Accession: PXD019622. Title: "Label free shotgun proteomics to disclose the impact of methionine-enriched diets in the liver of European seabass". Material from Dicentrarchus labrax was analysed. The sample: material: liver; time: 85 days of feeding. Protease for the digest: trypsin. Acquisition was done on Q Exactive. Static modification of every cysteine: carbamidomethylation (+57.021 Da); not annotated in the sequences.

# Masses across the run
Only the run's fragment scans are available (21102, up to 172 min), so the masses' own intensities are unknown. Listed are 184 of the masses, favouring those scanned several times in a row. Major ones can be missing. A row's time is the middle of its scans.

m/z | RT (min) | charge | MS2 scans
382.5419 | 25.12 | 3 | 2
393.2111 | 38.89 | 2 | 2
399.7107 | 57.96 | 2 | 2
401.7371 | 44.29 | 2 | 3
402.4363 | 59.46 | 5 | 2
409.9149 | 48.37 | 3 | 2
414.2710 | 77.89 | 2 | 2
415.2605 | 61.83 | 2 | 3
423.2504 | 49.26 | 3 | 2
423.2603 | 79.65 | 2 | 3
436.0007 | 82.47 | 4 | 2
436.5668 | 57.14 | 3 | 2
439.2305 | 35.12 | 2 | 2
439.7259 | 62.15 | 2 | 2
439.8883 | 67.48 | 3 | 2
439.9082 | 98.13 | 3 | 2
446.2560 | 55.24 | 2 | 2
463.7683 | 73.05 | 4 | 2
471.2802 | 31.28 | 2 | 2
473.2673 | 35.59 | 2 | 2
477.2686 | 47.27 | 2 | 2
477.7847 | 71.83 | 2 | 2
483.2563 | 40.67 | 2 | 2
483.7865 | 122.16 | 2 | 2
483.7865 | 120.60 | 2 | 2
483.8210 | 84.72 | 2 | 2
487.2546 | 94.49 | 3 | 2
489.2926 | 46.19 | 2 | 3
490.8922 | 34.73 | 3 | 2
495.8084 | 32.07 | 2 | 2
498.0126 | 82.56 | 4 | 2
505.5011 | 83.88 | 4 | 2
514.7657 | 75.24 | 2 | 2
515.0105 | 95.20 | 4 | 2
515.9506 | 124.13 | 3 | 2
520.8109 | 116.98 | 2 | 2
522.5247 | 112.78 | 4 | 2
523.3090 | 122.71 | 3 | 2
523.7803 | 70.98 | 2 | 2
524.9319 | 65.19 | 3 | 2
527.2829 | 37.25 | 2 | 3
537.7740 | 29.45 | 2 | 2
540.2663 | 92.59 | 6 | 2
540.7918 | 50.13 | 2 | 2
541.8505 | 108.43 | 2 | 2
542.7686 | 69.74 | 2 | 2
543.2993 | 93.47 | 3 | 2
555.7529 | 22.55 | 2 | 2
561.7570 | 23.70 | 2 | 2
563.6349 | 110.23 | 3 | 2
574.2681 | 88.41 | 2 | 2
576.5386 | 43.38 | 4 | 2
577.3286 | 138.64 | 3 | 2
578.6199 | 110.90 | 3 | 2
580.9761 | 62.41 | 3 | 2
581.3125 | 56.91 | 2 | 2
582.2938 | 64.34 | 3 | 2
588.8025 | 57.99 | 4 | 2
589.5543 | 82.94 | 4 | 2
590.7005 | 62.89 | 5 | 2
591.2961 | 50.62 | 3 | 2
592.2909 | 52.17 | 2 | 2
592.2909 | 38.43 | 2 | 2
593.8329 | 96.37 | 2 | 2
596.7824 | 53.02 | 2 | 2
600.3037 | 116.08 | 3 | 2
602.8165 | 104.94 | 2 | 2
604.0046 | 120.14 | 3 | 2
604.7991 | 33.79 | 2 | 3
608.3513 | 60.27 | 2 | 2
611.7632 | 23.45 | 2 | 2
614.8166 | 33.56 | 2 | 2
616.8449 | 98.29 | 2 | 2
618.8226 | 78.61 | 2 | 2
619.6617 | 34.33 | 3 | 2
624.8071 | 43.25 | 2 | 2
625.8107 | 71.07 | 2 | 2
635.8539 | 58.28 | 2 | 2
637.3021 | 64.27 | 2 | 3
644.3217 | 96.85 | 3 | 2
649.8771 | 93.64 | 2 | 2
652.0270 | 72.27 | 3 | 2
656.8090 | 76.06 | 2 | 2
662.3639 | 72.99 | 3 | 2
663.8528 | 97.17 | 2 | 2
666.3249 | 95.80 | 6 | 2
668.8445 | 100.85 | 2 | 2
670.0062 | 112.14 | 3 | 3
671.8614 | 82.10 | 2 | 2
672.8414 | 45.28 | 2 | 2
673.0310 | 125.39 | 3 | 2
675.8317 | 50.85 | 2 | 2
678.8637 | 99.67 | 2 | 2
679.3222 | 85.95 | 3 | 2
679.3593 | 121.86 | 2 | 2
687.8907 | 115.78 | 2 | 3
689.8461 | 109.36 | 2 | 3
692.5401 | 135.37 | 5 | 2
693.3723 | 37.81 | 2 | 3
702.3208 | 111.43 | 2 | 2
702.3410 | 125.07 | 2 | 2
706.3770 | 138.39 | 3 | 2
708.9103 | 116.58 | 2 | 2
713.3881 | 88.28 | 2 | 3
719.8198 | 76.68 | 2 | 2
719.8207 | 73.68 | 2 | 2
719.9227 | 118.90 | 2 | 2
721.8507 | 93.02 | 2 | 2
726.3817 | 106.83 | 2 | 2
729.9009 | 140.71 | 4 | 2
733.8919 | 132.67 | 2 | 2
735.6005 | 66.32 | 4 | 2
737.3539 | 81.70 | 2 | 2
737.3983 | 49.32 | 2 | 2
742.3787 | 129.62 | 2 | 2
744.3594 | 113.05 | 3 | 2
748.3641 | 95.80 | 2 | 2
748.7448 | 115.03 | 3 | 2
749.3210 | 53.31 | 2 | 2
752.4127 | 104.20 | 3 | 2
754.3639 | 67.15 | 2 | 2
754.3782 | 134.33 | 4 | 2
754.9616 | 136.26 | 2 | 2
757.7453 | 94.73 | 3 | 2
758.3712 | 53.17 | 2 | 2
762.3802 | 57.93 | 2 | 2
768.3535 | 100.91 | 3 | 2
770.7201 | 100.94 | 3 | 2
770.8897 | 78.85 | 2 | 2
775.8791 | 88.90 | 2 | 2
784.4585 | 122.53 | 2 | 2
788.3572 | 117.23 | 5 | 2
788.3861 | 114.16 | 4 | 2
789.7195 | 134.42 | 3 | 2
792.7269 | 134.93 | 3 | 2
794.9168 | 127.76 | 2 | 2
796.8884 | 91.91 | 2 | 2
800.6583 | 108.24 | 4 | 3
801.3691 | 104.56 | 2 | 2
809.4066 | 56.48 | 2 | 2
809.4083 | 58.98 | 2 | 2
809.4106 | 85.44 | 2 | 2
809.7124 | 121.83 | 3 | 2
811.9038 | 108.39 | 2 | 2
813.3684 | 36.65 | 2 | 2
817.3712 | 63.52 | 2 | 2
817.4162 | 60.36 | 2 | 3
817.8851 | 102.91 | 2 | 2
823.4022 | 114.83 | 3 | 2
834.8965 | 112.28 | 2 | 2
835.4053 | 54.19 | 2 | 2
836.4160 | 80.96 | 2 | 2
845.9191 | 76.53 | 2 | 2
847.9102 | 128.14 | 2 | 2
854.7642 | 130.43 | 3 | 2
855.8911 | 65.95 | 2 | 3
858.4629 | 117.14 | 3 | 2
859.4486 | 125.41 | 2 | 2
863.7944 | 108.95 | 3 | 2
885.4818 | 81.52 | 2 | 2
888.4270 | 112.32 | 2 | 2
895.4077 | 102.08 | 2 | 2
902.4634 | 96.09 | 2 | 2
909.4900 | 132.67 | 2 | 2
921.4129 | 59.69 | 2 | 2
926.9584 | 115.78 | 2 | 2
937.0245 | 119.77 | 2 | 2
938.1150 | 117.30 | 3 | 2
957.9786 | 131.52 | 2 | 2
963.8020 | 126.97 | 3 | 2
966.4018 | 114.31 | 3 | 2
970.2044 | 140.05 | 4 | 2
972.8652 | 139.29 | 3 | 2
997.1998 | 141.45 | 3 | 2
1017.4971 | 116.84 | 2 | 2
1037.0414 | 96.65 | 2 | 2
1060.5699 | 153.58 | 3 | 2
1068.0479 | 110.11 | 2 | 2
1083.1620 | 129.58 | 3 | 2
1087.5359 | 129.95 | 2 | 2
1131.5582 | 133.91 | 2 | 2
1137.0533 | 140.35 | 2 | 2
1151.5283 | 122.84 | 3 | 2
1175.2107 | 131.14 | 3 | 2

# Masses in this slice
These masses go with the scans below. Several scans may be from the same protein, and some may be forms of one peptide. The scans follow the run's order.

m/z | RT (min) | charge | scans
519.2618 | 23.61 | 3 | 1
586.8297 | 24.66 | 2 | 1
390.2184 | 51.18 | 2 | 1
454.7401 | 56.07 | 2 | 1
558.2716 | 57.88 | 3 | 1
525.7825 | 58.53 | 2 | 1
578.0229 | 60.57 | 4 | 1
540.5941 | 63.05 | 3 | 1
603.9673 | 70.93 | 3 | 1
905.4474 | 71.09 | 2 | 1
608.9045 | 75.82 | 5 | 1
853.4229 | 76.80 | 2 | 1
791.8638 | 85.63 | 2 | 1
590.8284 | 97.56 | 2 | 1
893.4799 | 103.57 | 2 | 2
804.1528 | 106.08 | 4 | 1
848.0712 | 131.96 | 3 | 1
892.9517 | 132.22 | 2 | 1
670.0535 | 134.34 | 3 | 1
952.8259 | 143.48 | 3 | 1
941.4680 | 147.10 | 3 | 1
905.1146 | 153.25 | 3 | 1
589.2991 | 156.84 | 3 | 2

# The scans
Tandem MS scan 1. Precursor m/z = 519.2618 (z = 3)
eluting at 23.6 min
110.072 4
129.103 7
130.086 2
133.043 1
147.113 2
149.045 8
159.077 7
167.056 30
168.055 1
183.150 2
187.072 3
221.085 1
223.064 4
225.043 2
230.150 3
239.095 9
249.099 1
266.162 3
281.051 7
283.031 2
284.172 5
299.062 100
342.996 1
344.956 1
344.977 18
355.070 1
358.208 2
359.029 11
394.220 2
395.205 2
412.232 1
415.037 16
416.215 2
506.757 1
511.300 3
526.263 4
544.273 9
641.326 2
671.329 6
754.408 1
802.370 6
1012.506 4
Sequence: DATKQPLMCVQHK (confidence 99%)
Protein: Carboxylesterase 2b (ces2b, A0A8P4GEB0)
Peak labels: 110.072 (Imm-H), 129.103 (y1-H2O), 130.086 (y1-NH3), 133.043 (Imm-C(cam)), 147.113 (y1), 159.077 (a2), 187.072 (b2), 266.162 (y2-H2O), 284.172 (y2), 358.208 (internal TKQ), 394.220 (y3-H2O), 395.205 (y3-NH3), 412.232 (y3), 416.215 (b4), 506.757 (y8^2), 511.300 (y4), 526.263 (b5-H2O), 544.273 (b5), 641.326 (b6), 671.329 (y5), 754.408 (b7), 802.370 (y6), 1012.506 (y8)

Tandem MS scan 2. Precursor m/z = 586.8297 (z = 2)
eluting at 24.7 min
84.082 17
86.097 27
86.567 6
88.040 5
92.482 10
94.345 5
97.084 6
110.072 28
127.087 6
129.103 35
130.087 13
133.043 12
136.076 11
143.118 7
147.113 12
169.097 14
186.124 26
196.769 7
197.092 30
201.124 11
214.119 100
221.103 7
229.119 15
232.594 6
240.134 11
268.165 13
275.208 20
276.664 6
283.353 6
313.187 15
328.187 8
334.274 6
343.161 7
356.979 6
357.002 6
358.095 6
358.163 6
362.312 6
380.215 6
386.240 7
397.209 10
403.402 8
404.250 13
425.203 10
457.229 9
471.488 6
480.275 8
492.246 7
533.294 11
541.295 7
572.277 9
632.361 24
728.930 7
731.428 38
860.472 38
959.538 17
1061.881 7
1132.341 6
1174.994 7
Sequence: VNVEVVEEKK (confidence 99%)
Protein: Vitamin K-dependent gamma-carboxylase (ggcx, A0A8C4GZB5)
Peak labels: 84.082 (Imm-K-NH3), 129.103 (y1-H2O), 130.087 (y1-NH3), 147.113 (y1), 186.124 (a2), 197.092 (b2-NH3), 201.124 (internal VE-CO), 214.119 (b2), 229.119 (internal VE), 275.208 (y2), 313.187 (b3), 328.187 (internal VEV), 343.161 (internal NVE), 358.163 (internal VEE), 386.240 (y3-H2O), 404.250 (y3), 425.203 (b4-NH3), 457.229 (internal EVVE), 480.275 (y8^2), 533.294 (y4), 541.295 (b5), 632.361 (y5), 731.428 (y6), 860.472 (y7), 959.538 (y8)

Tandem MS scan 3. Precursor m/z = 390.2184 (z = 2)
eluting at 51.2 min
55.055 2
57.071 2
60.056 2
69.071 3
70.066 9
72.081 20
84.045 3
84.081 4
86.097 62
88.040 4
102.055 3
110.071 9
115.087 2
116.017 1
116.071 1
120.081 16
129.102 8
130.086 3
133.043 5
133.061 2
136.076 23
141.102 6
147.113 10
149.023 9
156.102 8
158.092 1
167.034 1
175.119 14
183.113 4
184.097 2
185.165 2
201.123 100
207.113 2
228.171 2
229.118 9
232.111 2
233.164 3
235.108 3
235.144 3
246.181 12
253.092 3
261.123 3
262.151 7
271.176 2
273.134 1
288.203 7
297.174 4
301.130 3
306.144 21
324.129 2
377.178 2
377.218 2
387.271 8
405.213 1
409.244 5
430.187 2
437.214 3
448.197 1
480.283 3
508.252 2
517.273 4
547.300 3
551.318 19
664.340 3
Sequence: DIAAYVK (confidence 99%)
Protein: Dynein light chain (dynll2b, A0A8C4F522)
Peak labels: 72.081 (Imm-V), 84.081 (Imm-K-NH3), 86.097 (Imm-L/I), 88.040 (a1), 129.102 (y1-H2O), 130.086 (y1-NH3), 136.076 (Imm-Y), 147.113 (y1), 201.123 (a2), 207.113 (internal AY-CO), 228.171 (y2-H2O), 229.118 (b2), 235.108 (internal AY), 246.181 (y2), 306.144 (internal AAY), 405.213 (internal AAYV), 409.244 (y3), 480.283 (y4), 551.318 (y5)
Likely interfering peptide: ALHDALCVIR (3+, m/z 389.88): 175.119 (y1), 288.203 (y2), 387.271 (y3), 437.214 (b4), 508.252 (b5), 547.300 (y4)

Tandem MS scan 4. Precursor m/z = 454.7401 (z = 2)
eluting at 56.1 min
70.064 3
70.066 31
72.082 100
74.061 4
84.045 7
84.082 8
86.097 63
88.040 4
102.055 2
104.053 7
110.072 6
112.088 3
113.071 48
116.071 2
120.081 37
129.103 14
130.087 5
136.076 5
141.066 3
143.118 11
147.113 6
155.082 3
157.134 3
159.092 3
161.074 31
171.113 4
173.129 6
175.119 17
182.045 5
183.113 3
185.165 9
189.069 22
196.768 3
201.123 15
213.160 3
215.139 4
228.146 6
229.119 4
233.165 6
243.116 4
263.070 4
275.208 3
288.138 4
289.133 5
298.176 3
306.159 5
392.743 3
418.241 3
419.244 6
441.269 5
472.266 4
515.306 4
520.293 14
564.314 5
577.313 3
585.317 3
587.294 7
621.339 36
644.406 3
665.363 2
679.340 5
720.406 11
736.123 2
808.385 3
Sequence: GMVTTLMR (confidence 99%)
Protein: Mitochondrial basic amino acids transporter (A0A8P4GM66)
Peak labels: 72.082 (Imm-V), 74.061 (Imm-T), 86.097 (Imm-L/I), 104.053 (Imm-M), 112.088 (Imm-R-NH3), 161.074 (a2), 173.129 (internal VT-CO), 175.119 (y1), 183.113 (internal VT-H2O), 189.069 (b2), 201.123 (internal VT), 215.139 (internal TL), 288.138 (b3), 289.133 (y2-NH3), 306.159 (y2), 419.244 (y3), 520.293 (y4), 621.339 (y5), 720.406 (y6)

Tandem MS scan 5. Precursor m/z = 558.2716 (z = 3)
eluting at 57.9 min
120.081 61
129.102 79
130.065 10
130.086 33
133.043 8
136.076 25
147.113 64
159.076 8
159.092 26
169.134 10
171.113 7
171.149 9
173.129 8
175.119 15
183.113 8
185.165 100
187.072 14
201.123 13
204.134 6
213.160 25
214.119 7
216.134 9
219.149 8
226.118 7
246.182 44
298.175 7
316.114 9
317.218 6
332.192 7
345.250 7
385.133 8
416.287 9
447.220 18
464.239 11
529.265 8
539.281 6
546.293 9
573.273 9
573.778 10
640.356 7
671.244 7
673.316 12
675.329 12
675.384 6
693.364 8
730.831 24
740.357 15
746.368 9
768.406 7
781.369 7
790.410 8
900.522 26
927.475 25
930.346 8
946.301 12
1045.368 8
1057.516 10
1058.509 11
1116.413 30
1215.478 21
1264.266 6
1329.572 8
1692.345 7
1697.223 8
Sequence: VLDAESMHDCVAVVK (confidence 99%)
Protein: E3 ubiquitin-protein ligase HUWE1 (huwe1, A0A8C4I1S7)
Peak labels: 129.102 (y1-H2O), 130.086 (y1-NH3), 133.043 (Imm-C(cam)), 147.113 (y1), 173.129 (y3^2), 185.165 (a2), 213.160 (b2), 246.182 (y2), 316.114 (internal DAE), 345.250 (y3), 416.287 (y4), 464.239 (y8^2), 573.273 (y10^2), 573.778 (y10^2 iso1), 673.316 (y12^2), 675.384 (y6), 730.831 (y13^2), 790.410 (y7), 927.475 (y8), 1058.509 (y9)

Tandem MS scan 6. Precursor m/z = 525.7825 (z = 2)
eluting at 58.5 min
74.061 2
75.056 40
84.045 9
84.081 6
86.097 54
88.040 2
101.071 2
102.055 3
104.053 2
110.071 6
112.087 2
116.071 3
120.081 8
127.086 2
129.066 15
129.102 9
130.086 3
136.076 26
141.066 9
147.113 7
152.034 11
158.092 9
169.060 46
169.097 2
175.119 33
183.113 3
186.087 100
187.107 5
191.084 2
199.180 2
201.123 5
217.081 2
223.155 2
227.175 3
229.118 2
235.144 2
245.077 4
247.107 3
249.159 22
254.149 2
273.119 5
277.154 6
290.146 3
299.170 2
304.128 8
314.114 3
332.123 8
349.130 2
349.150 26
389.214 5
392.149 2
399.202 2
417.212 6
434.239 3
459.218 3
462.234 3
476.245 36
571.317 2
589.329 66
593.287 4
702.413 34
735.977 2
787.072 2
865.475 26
Sequence: GQYILSVDR (confidence 99%)
Protein: Kynurenine 3-monooxygenase (KMO, A0A8C4GT33)
Peak labels: 84.045 (Imm-Q-NH3), 86.097 (Imm-L/I), 88.040 (Imm-D), 101.071 (Imm-Q), 112.087 (Imm-R-NH3), 136.076 (Imm-Y), 158.092 (a2), 169.060 (b2-NH3), 169.097 (internal SV-H2O), 175.119 (y1), 183.113 (internal LS-H2O), 186.087 (b2), 187.107 (internal SV), 199.180 (internal IL-CO), 201.123 (internal LS), 227.175 (internal IL), 249.159 (internal YI-CO), 273.119 (y2-NH3), 277.154 (internal YI), 290.146 (y2), 332.123 (b3-NH3), 349.150 (b3), 389.214 (y3), 434.239 (a4), 459.218 (y4-NH3), 462.234 (b4), 476.245 (y4), 571.317 (y5-H2O), 589.329 (y5), 702.413 (y6), 865.475 (y7)

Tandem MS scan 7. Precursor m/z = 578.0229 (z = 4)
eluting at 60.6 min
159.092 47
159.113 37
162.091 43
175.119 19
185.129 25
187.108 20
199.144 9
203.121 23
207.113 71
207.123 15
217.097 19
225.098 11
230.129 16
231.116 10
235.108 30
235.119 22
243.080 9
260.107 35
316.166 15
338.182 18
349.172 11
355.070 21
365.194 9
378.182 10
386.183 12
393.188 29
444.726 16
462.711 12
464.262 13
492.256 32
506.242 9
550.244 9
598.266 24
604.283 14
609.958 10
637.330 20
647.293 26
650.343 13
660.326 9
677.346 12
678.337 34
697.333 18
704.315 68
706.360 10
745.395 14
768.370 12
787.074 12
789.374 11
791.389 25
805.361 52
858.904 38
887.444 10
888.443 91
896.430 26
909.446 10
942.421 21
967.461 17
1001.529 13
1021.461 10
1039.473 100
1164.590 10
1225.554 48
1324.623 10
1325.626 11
Sequence: FSVMQPGTHVWPHTGPTNCR (confidence 99%)
Protein: Aspartyl/asparaginyl beta-hydroxylase (unm_hu7910, A0A8P4GI56)
Peak labels: 159.092 (Imm-W), 159.113 (internal SV-CO), 175.119 (y1), 187.108 (internal SV), 203.121 (internal VM-CO), 207.113 (a2), 207.123 (internal PH-CO), 217.097 (b2-H2O), 225.098 (y3^2), 231.116 (internal VM), 235.108 (b2), 235.119 (internal PH), 260.107 (internal MQ), 316.166 (b3-H2O), 393.188 (internal PGTH), 462.711 (y8-H2O^2), 492.256 (internal PGTHV), 550.244 (y4), 647.293 (y5), 678.337 (internal PGTHVW), 704.315 (y6), 805.361 (y7), 858.904 (y15^2), 942.421 (y8), 1021.461 (y9-H2O), 1039.473 (y9), 1225.554 (y10), 1324.623 (y11), 1325.626 (y11 iso1)
Likely interfering peptide: SHLMEVQLNGGTISDK (3+, m/z 576.96): 338.182 (b3), 349.172 (y3), 598.266 (b5), 677.346 (y7), 697.333 (b6), 791.389 (y8)

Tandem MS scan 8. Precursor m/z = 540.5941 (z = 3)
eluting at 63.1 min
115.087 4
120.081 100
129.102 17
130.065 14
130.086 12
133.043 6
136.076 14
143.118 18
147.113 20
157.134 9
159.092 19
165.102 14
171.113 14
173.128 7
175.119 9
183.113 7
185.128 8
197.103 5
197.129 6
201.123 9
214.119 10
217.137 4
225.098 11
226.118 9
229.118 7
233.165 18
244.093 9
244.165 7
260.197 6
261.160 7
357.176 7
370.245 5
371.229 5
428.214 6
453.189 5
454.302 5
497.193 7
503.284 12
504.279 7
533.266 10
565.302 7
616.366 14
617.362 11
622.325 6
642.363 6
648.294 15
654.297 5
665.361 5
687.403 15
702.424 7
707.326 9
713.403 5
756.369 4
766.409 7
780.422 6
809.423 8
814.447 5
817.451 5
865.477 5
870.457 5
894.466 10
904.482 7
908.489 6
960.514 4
Sequence: FCSHQSWALDQIK (confidence 99%)
Protein: Rho guanine nucleotide exchange factor (GEF) 1 (arhgef1, A0A8C4DE80)
Peak labels: 120.081 (Imm-F), 129.102 (y1-H2O), 130.086 (y1-NH3), 133.043 (Imm-C(cam)), 147.113 (y1), 159.092 (Imm-W), 260.197 (y2), 357.176 (internal LDQ), 370.245 (y3-H2O), 371.229 (y3-NH3), 428.214 (internal ALDQ), 503.284 (y4), 616.366 (y5), 687.403 (y6), 960.514 (y8)

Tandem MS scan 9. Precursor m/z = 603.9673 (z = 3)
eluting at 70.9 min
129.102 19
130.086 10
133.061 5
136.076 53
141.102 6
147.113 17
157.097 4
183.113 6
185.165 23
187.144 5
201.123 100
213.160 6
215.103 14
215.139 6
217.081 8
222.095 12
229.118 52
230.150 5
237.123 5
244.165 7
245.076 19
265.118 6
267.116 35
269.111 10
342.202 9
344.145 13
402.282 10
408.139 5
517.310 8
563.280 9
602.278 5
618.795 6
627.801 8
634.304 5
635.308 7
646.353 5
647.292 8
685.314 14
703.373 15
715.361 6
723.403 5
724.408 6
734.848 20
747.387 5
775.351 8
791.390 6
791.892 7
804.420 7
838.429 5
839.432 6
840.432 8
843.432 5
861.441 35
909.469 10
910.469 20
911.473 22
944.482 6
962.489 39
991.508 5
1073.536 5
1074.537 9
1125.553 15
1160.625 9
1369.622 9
Sequence: DLIVDEYTGTGEDRVK (confidence 99%)
Protein: Carboxylesterase 2b (ces2b, A0A8P4GEB0)
Peak labels: 129.102 (y1-H2O), 130.086 (y1-NH3), 136.076 (Imm-Y), 147.113 (y1), 185.165 (internal IV-CO), 201.123 (a2), 213.160 (internal IV), 215.103 (internal VD), 217.081 (internal DE-CO), 229.118 (b2), 237.123 (internal YT-CO), 245.076 (internal DE), 265.118 (internal YT), 342.202 (b3), 344.145 (internal VDE), 402.282 (y3), 408.139 (internal DEY), 517.310 (y4), 563.280 (y10^2), 618.795 (y11-H2O^2), 627.801 (y11^2), 646.353 (y5), 685.314 (y12^2), 703.373 (y6), 734.848 (y13^2), 791.390 (y14^2), 791.892 (y14^2 iso1), 804.420 (y7), 843.432 (y8-H2O), 861.441 (y8), 944.482 (y9-H2O), 962.489 (y9), 1125.553 (y10), 1369.622 (y12)

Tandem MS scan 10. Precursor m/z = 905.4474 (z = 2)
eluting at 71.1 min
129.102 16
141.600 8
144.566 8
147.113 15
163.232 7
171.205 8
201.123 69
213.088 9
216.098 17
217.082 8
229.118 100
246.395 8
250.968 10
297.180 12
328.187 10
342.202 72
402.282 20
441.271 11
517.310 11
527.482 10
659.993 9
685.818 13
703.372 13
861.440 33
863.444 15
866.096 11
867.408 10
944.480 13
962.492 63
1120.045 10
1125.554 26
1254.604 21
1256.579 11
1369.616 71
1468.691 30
Same neutral mass as scan 9, at another charge and at about the same time. Shared peaks include that scan's y1, y3, y4, y6, y8, y9, y10 and y12.
Sequence: DLIVDEYTGTGEDRVK (confidence 99%)
Protein: Carboxylesterase 2b (ces2b, A0A8P4GEB0)
Peak labels: 129.102 (y1-H2O), 147.113 (y1), 201.123 (a2), 216.098 (internal GTG), 229.118 (b2), 328.187 (internal IVD), 342.202 (b3), 402.282 (y3), 441.271 (b4), 517.310 (y4), 703.372 (y6), 861.440 (y8), 944.480 (y9-H2O), 962.492 (y9), 1125.554 (y10), 1254.604 (y11), 1369.616 (y12), 1468.691 (y13)

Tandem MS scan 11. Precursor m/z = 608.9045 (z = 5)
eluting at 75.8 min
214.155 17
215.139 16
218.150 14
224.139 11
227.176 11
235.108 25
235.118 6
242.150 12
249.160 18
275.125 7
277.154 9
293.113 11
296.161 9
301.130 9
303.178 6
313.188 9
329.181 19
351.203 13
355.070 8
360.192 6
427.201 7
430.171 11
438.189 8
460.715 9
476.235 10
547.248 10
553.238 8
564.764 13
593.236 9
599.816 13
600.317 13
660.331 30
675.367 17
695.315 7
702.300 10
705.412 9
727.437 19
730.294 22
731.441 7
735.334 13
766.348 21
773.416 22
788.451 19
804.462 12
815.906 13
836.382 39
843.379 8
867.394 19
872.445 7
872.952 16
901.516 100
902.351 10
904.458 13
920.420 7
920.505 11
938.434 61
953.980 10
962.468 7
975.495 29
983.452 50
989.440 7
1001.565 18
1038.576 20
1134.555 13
Sequence: TANVHTDAGAPVYLYEYHHPPTFIQAK (confidence 90%)
Protein: Carboxylesterase 2b (ces2b, A0A8P4GEB0)
Peak labels: 218.150 (y2), 296.161 (internal PPT), 329.181 (y3-NH3), 360.192 (internal PVY), 430.171 (internal EYH), 438.189 (internal YHH), 460.715 (b10-H2O^2), 593.236 (internal YEYH), 804.462 (y7), 815.906 (y13^2), 867.394 (b9), 872.445 (y14^2), 901.516 (y8), 920.420 (b10-H2O), 938.434 (b10), 953.980 (y15^2), 1038.576 (y9), 1134.555 (b12)
Likely interfering peptide: QLAMILDEQR (2+, m/z 608.82): 242.150 (b2), 303.178 (y2), 313.188 (b3), 547.248 (y4), 660.331 (y5), 773.416 (y6), 904.458 (y7), 975.495 (y8)

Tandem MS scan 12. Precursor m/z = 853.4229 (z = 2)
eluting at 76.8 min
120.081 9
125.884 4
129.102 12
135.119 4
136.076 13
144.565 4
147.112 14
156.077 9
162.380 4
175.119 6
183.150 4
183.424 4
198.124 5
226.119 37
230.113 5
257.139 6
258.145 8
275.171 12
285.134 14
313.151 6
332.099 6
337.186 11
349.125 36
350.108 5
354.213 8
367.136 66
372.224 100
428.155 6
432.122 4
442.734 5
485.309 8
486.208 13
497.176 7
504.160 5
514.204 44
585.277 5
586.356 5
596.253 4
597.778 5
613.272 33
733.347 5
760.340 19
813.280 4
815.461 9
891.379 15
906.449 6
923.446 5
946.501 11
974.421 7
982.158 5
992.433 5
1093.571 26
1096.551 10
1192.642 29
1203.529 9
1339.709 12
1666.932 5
Sequence: NDHFVFMTQTLPQK (confidence 99%)
Protein: Carboxylesterase 2b (ces2b, A0A8P4GEB0)
Peak labels: 120.081 (Imm-F), 129.102 (y1-H2O), 147.112 (y1), 198.124 (internal PQ-CO), 226.119 (internal PQ), 230.113 (internal TQ), 257.139 (internal HF-CO), 258.145 (y2-NH3), 275.171 (y2), 285.134 (internal HF), 349.125 (b3-H2O), 350.108 (b3-NH3), 354.213 (y3-H2O), 367.136 (b3), 372.224 (y3), 485.309 (y4), 486.208 (a4), 497.176 (b4-NH3), 514.204 (b4), 585.277 (a5), 586.356 (y5), 613.272 (b5), 760.340 (b6), 815.461 (y7), 891.379 (b7), 946.501 (y8), 974.421 (b8-H2O), 992.433 (b8), 1093.571 (y9), 1192.642 (y10), 1203.529 (b10-H2O), 1339.709 (y11)

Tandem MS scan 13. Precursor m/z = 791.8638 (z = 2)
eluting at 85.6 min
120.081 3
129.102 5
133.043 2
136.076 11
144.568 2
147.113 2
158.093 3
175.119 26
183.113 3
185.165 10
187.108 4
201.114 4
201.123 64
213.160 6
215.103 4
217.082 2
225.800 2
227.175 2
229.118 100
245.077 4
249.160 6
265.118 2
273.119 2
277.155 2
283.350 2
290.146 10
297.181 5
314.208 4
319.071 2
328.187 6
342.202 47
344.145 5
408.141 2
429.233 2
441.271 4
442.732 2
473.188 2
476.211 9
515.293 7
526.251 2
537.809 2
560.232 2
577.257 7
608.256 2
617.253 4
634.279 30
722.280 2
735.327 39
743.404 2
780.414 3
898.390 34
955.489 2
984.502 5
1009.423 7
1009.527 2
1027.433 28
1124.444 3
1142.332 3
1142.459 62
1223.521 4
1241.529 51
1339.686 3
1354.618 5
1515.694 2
Relative to scan 9, the neutral mass is about 227.17 Da lighter. Recurring here: that scan's b2 and b3. Shifted by that mass: scan 9's y3 to 175.119 (y1 here), y4 to 290.146 (y2 here), y6 to 476.211 (y4 here), y7 to 577.257 (y5 here), y8 to 634.279 (y6 here).
Sequence: DLIVDEYTGTGEDR (confidence 99%)
Protein: Carboxylesterase 2b (ces2b, A0A8P4GEB0)
Peak labels: 136.076 (Imm-Y), 158.093 (y1-NH3), 175.119 (y1), 185.165 (internal IV-CO), 187.108 (internal VD-CO), 201.123 (a2), 213.160 (internal IV), 215.103 (internal VD), 217.082 (internal DE-CO), 227.175 (internal LI), 229.118 (b2), 245.077 (internal DE), 265.118 (internal YT), 273.119 (y2-NH3), 290.146 (y2), 314.208 (a3), 328.187 (internal IVD), 342.202 (b3), 344.145 (internal VDE), 408.141 (internal DEY), 441.271 (b4), 476.211 (y4), 560.232 (y5-NH3), 577.257 (y5), 617.253 (y6-NH3), 634.279 (y6), 735.327 (y7), 898.390 (y8), 1009.423 (y9-H2O), 1027.433 (y9), 1124.444 (y10-H2O), 1142.459 (y10), 1223.521 (y11-H2O), 1241.529 (y11), 1354.618 (y12)

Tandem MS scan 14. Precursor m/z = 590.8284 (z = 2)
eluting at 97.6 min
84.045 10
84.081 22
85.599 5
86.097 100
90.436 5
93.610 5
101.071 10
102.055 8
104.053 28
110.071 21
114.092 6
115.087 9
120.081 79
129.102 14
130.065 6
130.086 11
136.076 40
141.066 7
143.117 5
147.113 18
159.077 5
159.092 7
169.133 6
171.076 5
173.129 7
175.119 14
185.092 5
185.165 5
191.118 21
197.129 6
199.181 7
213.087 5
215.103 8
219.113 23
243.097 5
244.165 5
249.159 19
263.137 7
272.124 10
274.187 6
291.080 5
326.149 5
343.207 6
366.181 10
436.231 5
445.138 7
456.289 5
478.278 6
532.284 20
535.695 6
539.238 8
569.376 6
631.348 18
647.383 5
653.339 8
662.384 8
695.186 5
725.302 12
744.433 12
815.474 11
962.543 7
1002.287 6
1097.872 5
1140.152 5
Sequence: AFFALVSNGVR (confidence 99%)
Protein: 5'-AMP-activated protein kinase subunit gamma-1 (prkag1, A0A8C4DZR1)
Peak labels: 86.097 (Imm-L/I), 120.081 (Imm-F), 175.119 (y1), 191.118 (a2), 219.113 (b2), 274.187 (y2), 366.181 (b3), 532.284 (y5), 631.348 (y6), 744.433 (y7), 815.474 (y8), 962.543 (y9)

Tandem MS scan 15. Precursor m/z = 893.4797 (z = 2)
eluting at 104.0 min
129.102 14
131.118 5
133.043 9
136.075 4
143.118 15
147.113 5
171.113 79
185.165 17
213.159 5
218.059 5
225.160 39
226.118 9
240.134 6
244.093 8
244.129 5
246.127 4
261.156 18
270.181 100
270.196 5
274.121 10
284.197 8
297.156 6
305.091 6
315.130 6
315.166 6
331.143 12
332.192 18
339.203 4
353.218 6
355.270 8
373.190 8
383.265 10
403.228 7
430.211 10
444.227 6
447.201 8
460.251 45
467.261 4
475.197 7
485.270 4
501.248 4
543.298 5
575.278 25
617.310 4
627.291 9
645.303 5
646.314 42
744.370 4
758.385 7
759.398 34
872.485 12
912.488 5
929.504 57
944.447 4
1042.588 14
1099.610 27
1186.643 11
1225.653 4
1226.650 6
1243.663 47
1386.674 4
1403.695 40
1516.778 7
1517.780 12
Sequence: VAVICGSGLGLLADGAANK (confidence 99%)
Protein: Purine nucleoside phosphorylase (pnp4b, A0A8P4GNP7)
Peak labels: 129.102 (y1-H2O), 133.043 (Imm-C(cam)), 143.118 (a2), 147.113 (y1), 171.113 (b2), 185.165 (internal VI-CO), 213.159 (internal VI), 218.059 (internal CG), 244.093 (internal ADG), 244.129 (y2-NH3), 246.127 (internal IC-CO), 261.156 (y2), 270.181 (b3), 274.121 (internal IC), 284.197 (internal AVI), 305.091 (internal CGS), 315.130 (internal ADGA), 315.166 (y3-NH3), 331.143 (internal ICG), 332.192 (y3), 355.270 (a4), 373.190 (internal VIC), 383.265 (b4), 403.228 (y4), 430.211 (internal VICG), 444.227 (internal AVIC), 460.251 (y5), 543.298 (b5), 575.278 (y6), 646.314 (y7), 744.370 (b8), 759.398 (y8), 872.485 (y9), 929.504 (y10), 1042.588 (y11), 1099.610 (y12), 1186.643 (y13), 1225.653 (y14-H2O), 1226.650 (y14-H2O iso1), 1243.663 (y14), 1386.674 (y15-NH3), 1403.695 (y15), 1516.778 (y16), 1517.780 (y16 iso1)

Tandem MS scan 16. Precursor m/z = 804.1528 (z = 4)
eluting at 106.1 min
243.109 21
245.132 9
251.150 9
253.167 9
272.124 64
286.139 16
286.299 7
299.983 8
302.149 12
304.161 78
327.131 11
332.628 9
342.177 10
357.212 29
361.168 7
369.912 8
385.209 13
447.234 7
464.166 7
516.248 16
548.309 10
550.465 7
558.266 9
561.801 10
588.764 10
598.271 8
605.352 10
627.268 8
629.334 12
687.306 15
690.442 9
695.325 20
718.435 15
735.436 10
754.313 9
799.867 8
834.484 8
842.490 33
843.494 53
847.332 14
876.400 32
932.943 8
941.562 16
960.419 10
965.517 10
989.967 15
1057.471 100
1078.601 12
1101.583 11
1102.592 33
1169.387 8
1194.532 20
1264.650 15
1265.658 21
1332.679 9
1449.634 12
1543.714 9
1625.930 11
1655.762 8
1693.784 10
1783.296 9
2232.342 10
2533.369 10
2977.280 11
Sequence: VGDIMLIKDHINLPGFAGQHPLCGPNDER (confidence 99%)
Protein: Purine nucleoside phosphorylase (pnp4b, A0A8P4GNP7)
Peak labels: 245.132 (internal IM), 251.150 (internal HI), 272.124 (b3), 286.139 (internal GDI), 302.149 (internal PGF), 304.161 (y2), 327.131 (internal PND), 357.212 (a4), 385.209 (b4), 516.248 (b5), 558.266 (internal PGFAGQ), 561.801 (b10^2), 588.764 (y10-H2O^2), 629.334 (b6), 687.306 (y6), 847.332 (y7), 876.400 (y16^2), 932.943 (y17^2), 960.419 (y8), 989.967 (y18^2), 1057.471 (y9), 1194.532 (y10)
Likely interfering peptide: GGQVYCVPIGGMLVR (2+, m/z 803.42): 243.109 (b3), 342.177 (b4), 842.490 (y8), 941.562 (y9), 1101.583 (y10), 1264.650 (y11)

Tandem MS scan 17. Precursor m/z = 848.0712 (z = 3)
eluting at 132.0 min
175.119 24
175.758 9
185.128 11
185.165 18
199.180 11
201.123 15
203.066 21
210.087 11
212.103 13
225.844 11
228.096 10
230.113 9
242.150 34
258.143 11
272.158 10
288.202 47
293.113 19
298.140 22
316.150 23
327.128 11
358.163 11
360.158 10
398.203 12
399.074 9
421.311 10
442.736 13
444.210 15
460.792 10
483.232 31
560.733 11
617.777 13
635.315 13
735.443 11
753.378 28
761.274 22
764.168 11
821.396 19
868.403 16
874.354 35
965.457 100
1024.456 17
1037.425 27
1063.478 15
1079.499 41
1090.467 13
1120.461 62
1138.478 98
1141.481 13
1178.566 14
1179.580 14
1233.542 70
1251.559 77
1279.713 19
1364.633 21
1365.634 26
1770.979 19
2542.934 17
Sequence: DDEYTHLYTLIVNPDNTYEVK (confidence 99%)
Protein: Calreticulin (A0A8P4GRU2)
Peak labels: 203.066 (a2), 212.103 (internal NP), 293.113 (internal EY), 327.128 (internal NPD), 483.232 (y8^2), 560.733 (b9-H2O^2), 753.378 (y6), 761.274 (b6), 868.403 (y7), 874.354 (b7), 965.457 (y8), 1037.425 (b8), 1079.499 (y9), 1120.461 (b9-H2O), 1138.478 (b9), 1178.566 (y10), 1233.542 (b10-H2O), 1251.559 (b10), 1364.633 (b11), 1365.634 (b11 iso1)

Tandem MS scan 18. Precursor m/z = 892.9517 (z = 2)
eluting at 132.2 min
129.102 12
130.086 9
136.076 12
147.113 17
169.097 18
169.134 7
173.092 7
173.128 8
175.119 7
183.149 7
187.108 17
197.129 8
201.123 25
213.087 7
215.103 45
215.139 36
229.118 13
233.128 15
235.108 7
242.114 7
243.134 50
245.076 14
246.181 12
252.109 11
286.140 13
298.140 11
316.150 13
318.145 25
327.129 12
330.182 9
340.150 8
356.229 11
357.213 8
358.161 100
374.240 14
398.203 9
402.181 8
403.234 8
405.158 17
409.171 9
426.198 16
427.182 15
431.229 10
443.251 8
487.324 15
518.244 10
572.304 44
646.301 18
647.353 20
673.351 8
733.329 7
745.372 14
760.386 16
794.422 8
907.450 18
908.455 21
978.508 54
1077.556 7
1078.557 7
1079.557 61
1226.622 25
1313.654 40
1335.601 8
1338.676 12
Sequence: no confident match

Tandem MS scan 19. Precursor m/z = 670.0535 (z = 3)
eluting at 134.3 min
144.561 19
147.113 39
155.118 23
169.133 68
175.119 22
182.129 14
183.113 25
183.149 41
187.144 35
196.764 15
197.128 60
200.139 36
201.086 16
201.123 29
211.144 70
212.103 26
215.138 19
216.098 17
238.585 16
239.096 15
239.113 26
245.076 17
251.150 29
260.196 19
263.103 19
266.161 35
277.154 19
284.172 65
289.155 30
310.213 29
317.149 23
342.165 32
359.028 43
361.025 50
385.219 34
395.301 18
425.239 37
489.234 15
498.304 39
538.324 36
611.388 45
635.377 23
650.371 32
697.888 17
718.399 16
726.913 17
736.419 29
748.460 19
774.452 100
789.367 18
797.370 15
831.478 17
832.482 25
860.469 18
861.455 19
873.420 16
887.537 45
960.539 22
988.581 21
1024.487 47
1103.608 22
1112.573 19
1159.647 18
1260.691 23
Sequence: LPVIDPLTGNTLYILTHK (confidence 99%)
Protein: 5'-AMP-activated protein kinase subunit gamma-1 (prkag1, A0A8C4DZR1)
Peak labels: 147.113 (y1), 183.149 (a2), 211.144 (b2), 266.161 (y2-H2O), 284.172 (y2), 310.213 (b3), 385.219 (y3), 425.239 (internal PVID), 498.304 (y4), 538.324 (b5), 611.388 (y5), 635.377 (b6), 726.913 (y13-H2O^2), 748.460 (b7), 774.452 (y6), 887.537 (y7), 988.581 (y8), 1103.608 (b11-H2O), 1159.647 (y10), 1260.691 (y11)

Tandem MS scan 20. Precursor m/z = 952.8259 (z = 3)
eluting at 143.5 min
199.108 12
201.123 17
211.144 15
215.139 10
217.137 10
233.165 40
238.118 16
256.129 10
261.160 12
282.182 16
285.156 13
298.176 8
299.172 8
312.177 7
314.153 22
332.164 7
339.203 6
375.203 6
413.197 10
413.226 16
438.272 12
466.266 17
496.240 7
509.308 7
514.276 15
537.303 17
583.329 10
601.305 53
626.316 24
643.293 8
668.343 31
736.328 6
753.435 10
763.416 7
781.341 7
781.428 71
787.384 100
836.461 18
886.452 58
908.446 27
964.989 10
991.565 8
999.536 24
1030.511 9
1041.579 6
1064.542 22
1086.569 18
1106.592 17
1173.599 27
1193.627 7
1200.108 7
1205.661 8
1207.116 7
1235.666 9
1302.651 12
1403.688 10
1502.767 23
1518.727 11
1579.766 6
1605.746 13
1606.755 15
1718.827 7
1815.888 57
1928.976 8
Sequence: FLPTGPIAMLPLSDTESSLVWSTTHR (confidence 99%)
Protein: Ubiquinone biosynthesis monooxygenase COQ6, mitochondrial (COQ6, A0A8C4F4T4)
Peak labels: 199.108 (internal PT), 201.123 (internal LS), 211.144 (internal LP), 233.165 (a2), 238.118 (internal PTG-H2O), 256.129 (internal PTG), 261.160 (b2), 282.182 (internal PIA), 298.176 (internal PLS), 312.177 (y2), 339.203 (internal GPIA), 413.226 (y3), 466.266 (internal PTGPI), 514.276 (y4), 537.303 (internal PTGPIA), 601.305 (y5), 643.293 (internal PLSDTE), 787.384 (y6), 886.452 (y7), 908.446 (y16^2), 964.989 (y17^2), 999.536 (y8), 1030.511 (y18^2), 1041.579 (b10), 1086.569 (y9), 1173.599 (y10), 1302.651 (y11), 1403.688 (y12), 1518.727 (y13), 1605.746 (y14), 1606.755 (y14 iso1), 1718.827 (y15), 1815.888 (y16), 1928.976 (y17)

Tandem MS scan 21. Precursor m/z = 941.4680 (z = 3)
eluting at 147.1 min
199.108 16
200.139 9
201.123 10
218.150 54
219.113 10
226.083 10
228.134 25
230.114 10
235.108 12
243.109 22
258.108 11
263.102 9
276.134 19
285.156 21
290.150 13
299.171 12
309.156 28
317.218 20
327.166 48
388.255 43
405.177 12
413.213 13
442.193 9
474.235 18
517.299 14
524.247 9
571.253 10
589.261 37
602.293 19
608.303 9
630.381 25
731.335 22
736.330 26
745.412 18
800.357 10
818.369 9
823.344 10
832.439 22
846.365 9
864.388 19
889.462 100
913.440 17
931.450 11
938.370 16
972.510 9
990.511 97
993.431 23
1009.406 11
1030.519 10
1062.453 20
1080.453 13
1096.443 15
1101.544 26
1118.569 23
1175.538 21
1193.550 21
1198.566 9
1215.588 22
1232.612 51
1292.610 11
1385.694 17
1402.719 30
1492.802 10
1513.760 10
Sequence: FDPTQFQESIVQGLNQTGSDLEAVAK (confidence 99%)
Protein: W2 domain-containing protein (A0A8P4GCZ6)
Peak labels: 199.108 (internal PT), 200.139 (y2-H2O), 201.123 (y2-NH3), 218.150 (y2), 228.134 (internal VQ), 230.114 (internal TQ), 235.108 (a2), 243.109 (internal NQ), 258.108 (internal QE), 263.102 (b2), 276.134 (internal QF), 285.156 (internal VQG), 299.171 (internal QGL), 309.156 (internal PTQ-H2O), 317.218 (y3), 327.166 (internal PTQ), 388.255 (y4), 405.177 (internal FQE), 413.213 (internal QGLN), 442.193 (internal DPTQ), 474.235 (internal PTQF), 517.299 (y5), 571.253 (b5-H2O), 589.261 (b5), 602.293 (internal PTQFQ), 630.381 (y6), 731.335 (internal PTQFQE), 736.330 (b6), 745.412 (y7), 832.439 (y8), 864.388 (b7), 889.462 (y9), 990.511 (y10), 993.431 (b8), 1062.453 (b9-H2O), 1101.544 (y11-NH3), 1118.569 (y11), 1175.538 (b10-H2O), 1193.550 (b10), 1215.588 (y12-NH3), 1232.612 (y12), 1292.610 (b11), 1385.694 (y14-NH3), 1402.719 (y14), 1513.760 (y15-NH3)

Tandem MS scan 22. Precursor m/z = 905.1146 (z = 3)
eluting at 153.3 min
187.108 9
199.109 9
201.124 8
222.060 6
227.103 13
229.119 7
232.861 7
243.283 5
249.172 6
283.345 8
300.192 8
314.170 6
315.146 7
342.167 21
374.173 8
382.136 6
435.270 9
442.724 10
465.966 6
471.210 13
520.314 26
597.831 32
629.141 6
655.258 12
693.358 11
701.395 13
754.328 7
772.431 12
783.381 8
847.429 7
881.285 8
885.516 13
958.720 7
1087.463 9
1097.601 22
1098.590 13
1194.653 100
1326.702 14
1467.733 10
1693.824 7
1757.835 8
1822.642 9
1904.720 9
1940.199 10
Sequence: SVLEDMEDSVLAVMPPDIAAEAAALR (confidence 90%)
Protein: E3 ubiquitin-protein ligase HUWE1 (huwe1, A0A8C4I1S7)
Peak labels: 187.108 (b2), 201.124 (internal DI-CO), 229.119 (internal DI), 300.192 (b3), 597.831 (y12^2), 701.395 (y7), 772.431 (y8), 885.516 (y9), 1087.463 (b10-H2O), 1097.601 (y11), 1194.653 (y12)

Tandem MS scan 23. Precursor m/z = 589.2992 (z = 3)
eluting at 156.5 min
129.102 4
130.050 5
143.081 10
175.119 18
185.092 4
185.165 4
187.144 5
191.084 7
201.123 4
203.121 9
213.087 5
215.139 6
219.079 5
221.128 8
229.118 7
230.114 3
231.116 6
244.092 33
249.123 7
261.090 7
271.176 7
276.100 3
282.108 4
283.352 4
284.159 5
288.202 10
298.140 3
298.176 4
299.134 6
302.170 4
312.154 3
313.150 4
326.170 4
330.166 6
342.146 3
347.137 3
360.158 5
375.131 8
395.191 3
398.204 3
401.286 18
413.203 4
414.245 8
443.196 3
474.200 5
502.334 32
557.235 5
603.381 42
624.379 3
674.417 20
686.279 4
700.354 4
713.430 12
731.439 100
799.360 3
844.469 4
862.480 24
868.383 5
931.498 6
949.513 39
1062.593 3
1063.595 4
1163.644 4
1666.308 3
Sequence: unidentified

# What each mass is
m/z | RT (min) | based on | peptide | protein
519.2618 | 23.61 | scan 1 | DATKQPLMCVQHK | ces2b
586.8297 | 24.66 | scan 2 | VNVEVVEEKK | ggcx
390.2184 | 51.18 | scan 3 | DIAAYVK | dynll2b
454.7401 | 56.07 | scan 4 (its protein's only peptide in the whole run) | GMVTTLMR | Mitochondrial basic amino acids transporter (A0A8P4GM66) (rests on one peptide)
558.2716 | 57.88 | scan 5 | VLDAESMHDCVAVVK | huwe1
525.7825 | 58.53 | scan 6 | GQYILSVDR | KMO
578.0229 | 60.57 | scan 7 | FSVMQPGTHVWPHTGPTNCR | Aspartyl/asparaginyl beta-hydroxylase (A0A8P4GI56)
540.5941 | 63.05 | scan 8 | FCSHQSWALDQIK | arhgef1
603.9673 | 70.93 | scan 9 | DLIVDEYTGTGEDRVK | ces2b
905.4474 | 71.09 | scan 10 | DLIVDEYTGTGEDRVK | ces2b
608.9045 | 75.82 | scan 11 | TANVHTDAGAPVYLYEYHHPPTFIQAK | ces2b
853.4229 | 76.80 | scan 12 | NDHFVFMTQTLPQK | ces2b
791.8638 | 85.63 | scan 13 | DLIVDEYTGTGEDR | ces2b
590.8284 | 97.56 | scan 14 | AFFALVSNGVR | prkag1
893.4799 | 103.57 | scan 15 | VAVICGSGLGLLADGAANK | pnp4b
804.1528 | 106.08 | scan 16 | VGDIMLIKDHINLPGFAGQHPLCGPNDER | pnp4b
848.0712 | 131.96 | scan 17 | DDEYTHLYTLIVNPDNTYEVK | Calreticulin (A0A8P4GRU2)
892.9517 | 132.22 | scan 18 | no label | -
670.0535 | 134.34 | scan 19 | LPVIDPLTGNTLYILTHK | prkag1
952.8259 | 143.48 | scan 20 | FLPTGPIAMLPLSDTESSLVWSTTHR | COQ6
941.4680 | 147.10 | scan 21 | FDPTQFQESIVQGLNQTGSDLEAVAK | W2 domain-containing protein (A0A8P4GCZ6)
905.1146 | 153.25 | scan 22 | SVLEDMEDSVLAVMPPDIAAEAAALR | huwe1
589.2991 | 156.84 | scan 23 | no label | -

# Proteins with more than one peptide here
- Scans 1, 9, 10, 11, 12 and 13: 5 peptides of Carboxylesterase 2b (ces2b, A0A8P4GEB0). These scans cover residues 83-95, 383-398, 419-445 and 1064-1077 of its 1088 residues.
- Scans 5 and 22: 2 peptides of E3 ubiquitin-protein ligase HUWE1 (huwe1, A0A8C4I1S7). These scans cover residues 2739-2753 and 3168-3193 of its 4576 residues.
- Scans 14 and 19: 2 peptides of 5'-AMP-activated protein kinase subunit gamma-1 (prkag1, A0A8C4DZR1). These scans cover residues 72-82 and 165-182 of its 349 residues.
- Scans 15 and 16: 2 peptides of Purine nucleoside phosphorylase (pnp4b, A0A8P4GNP7). These scans cover residues 32-50 and 131-159 of its 295 residues.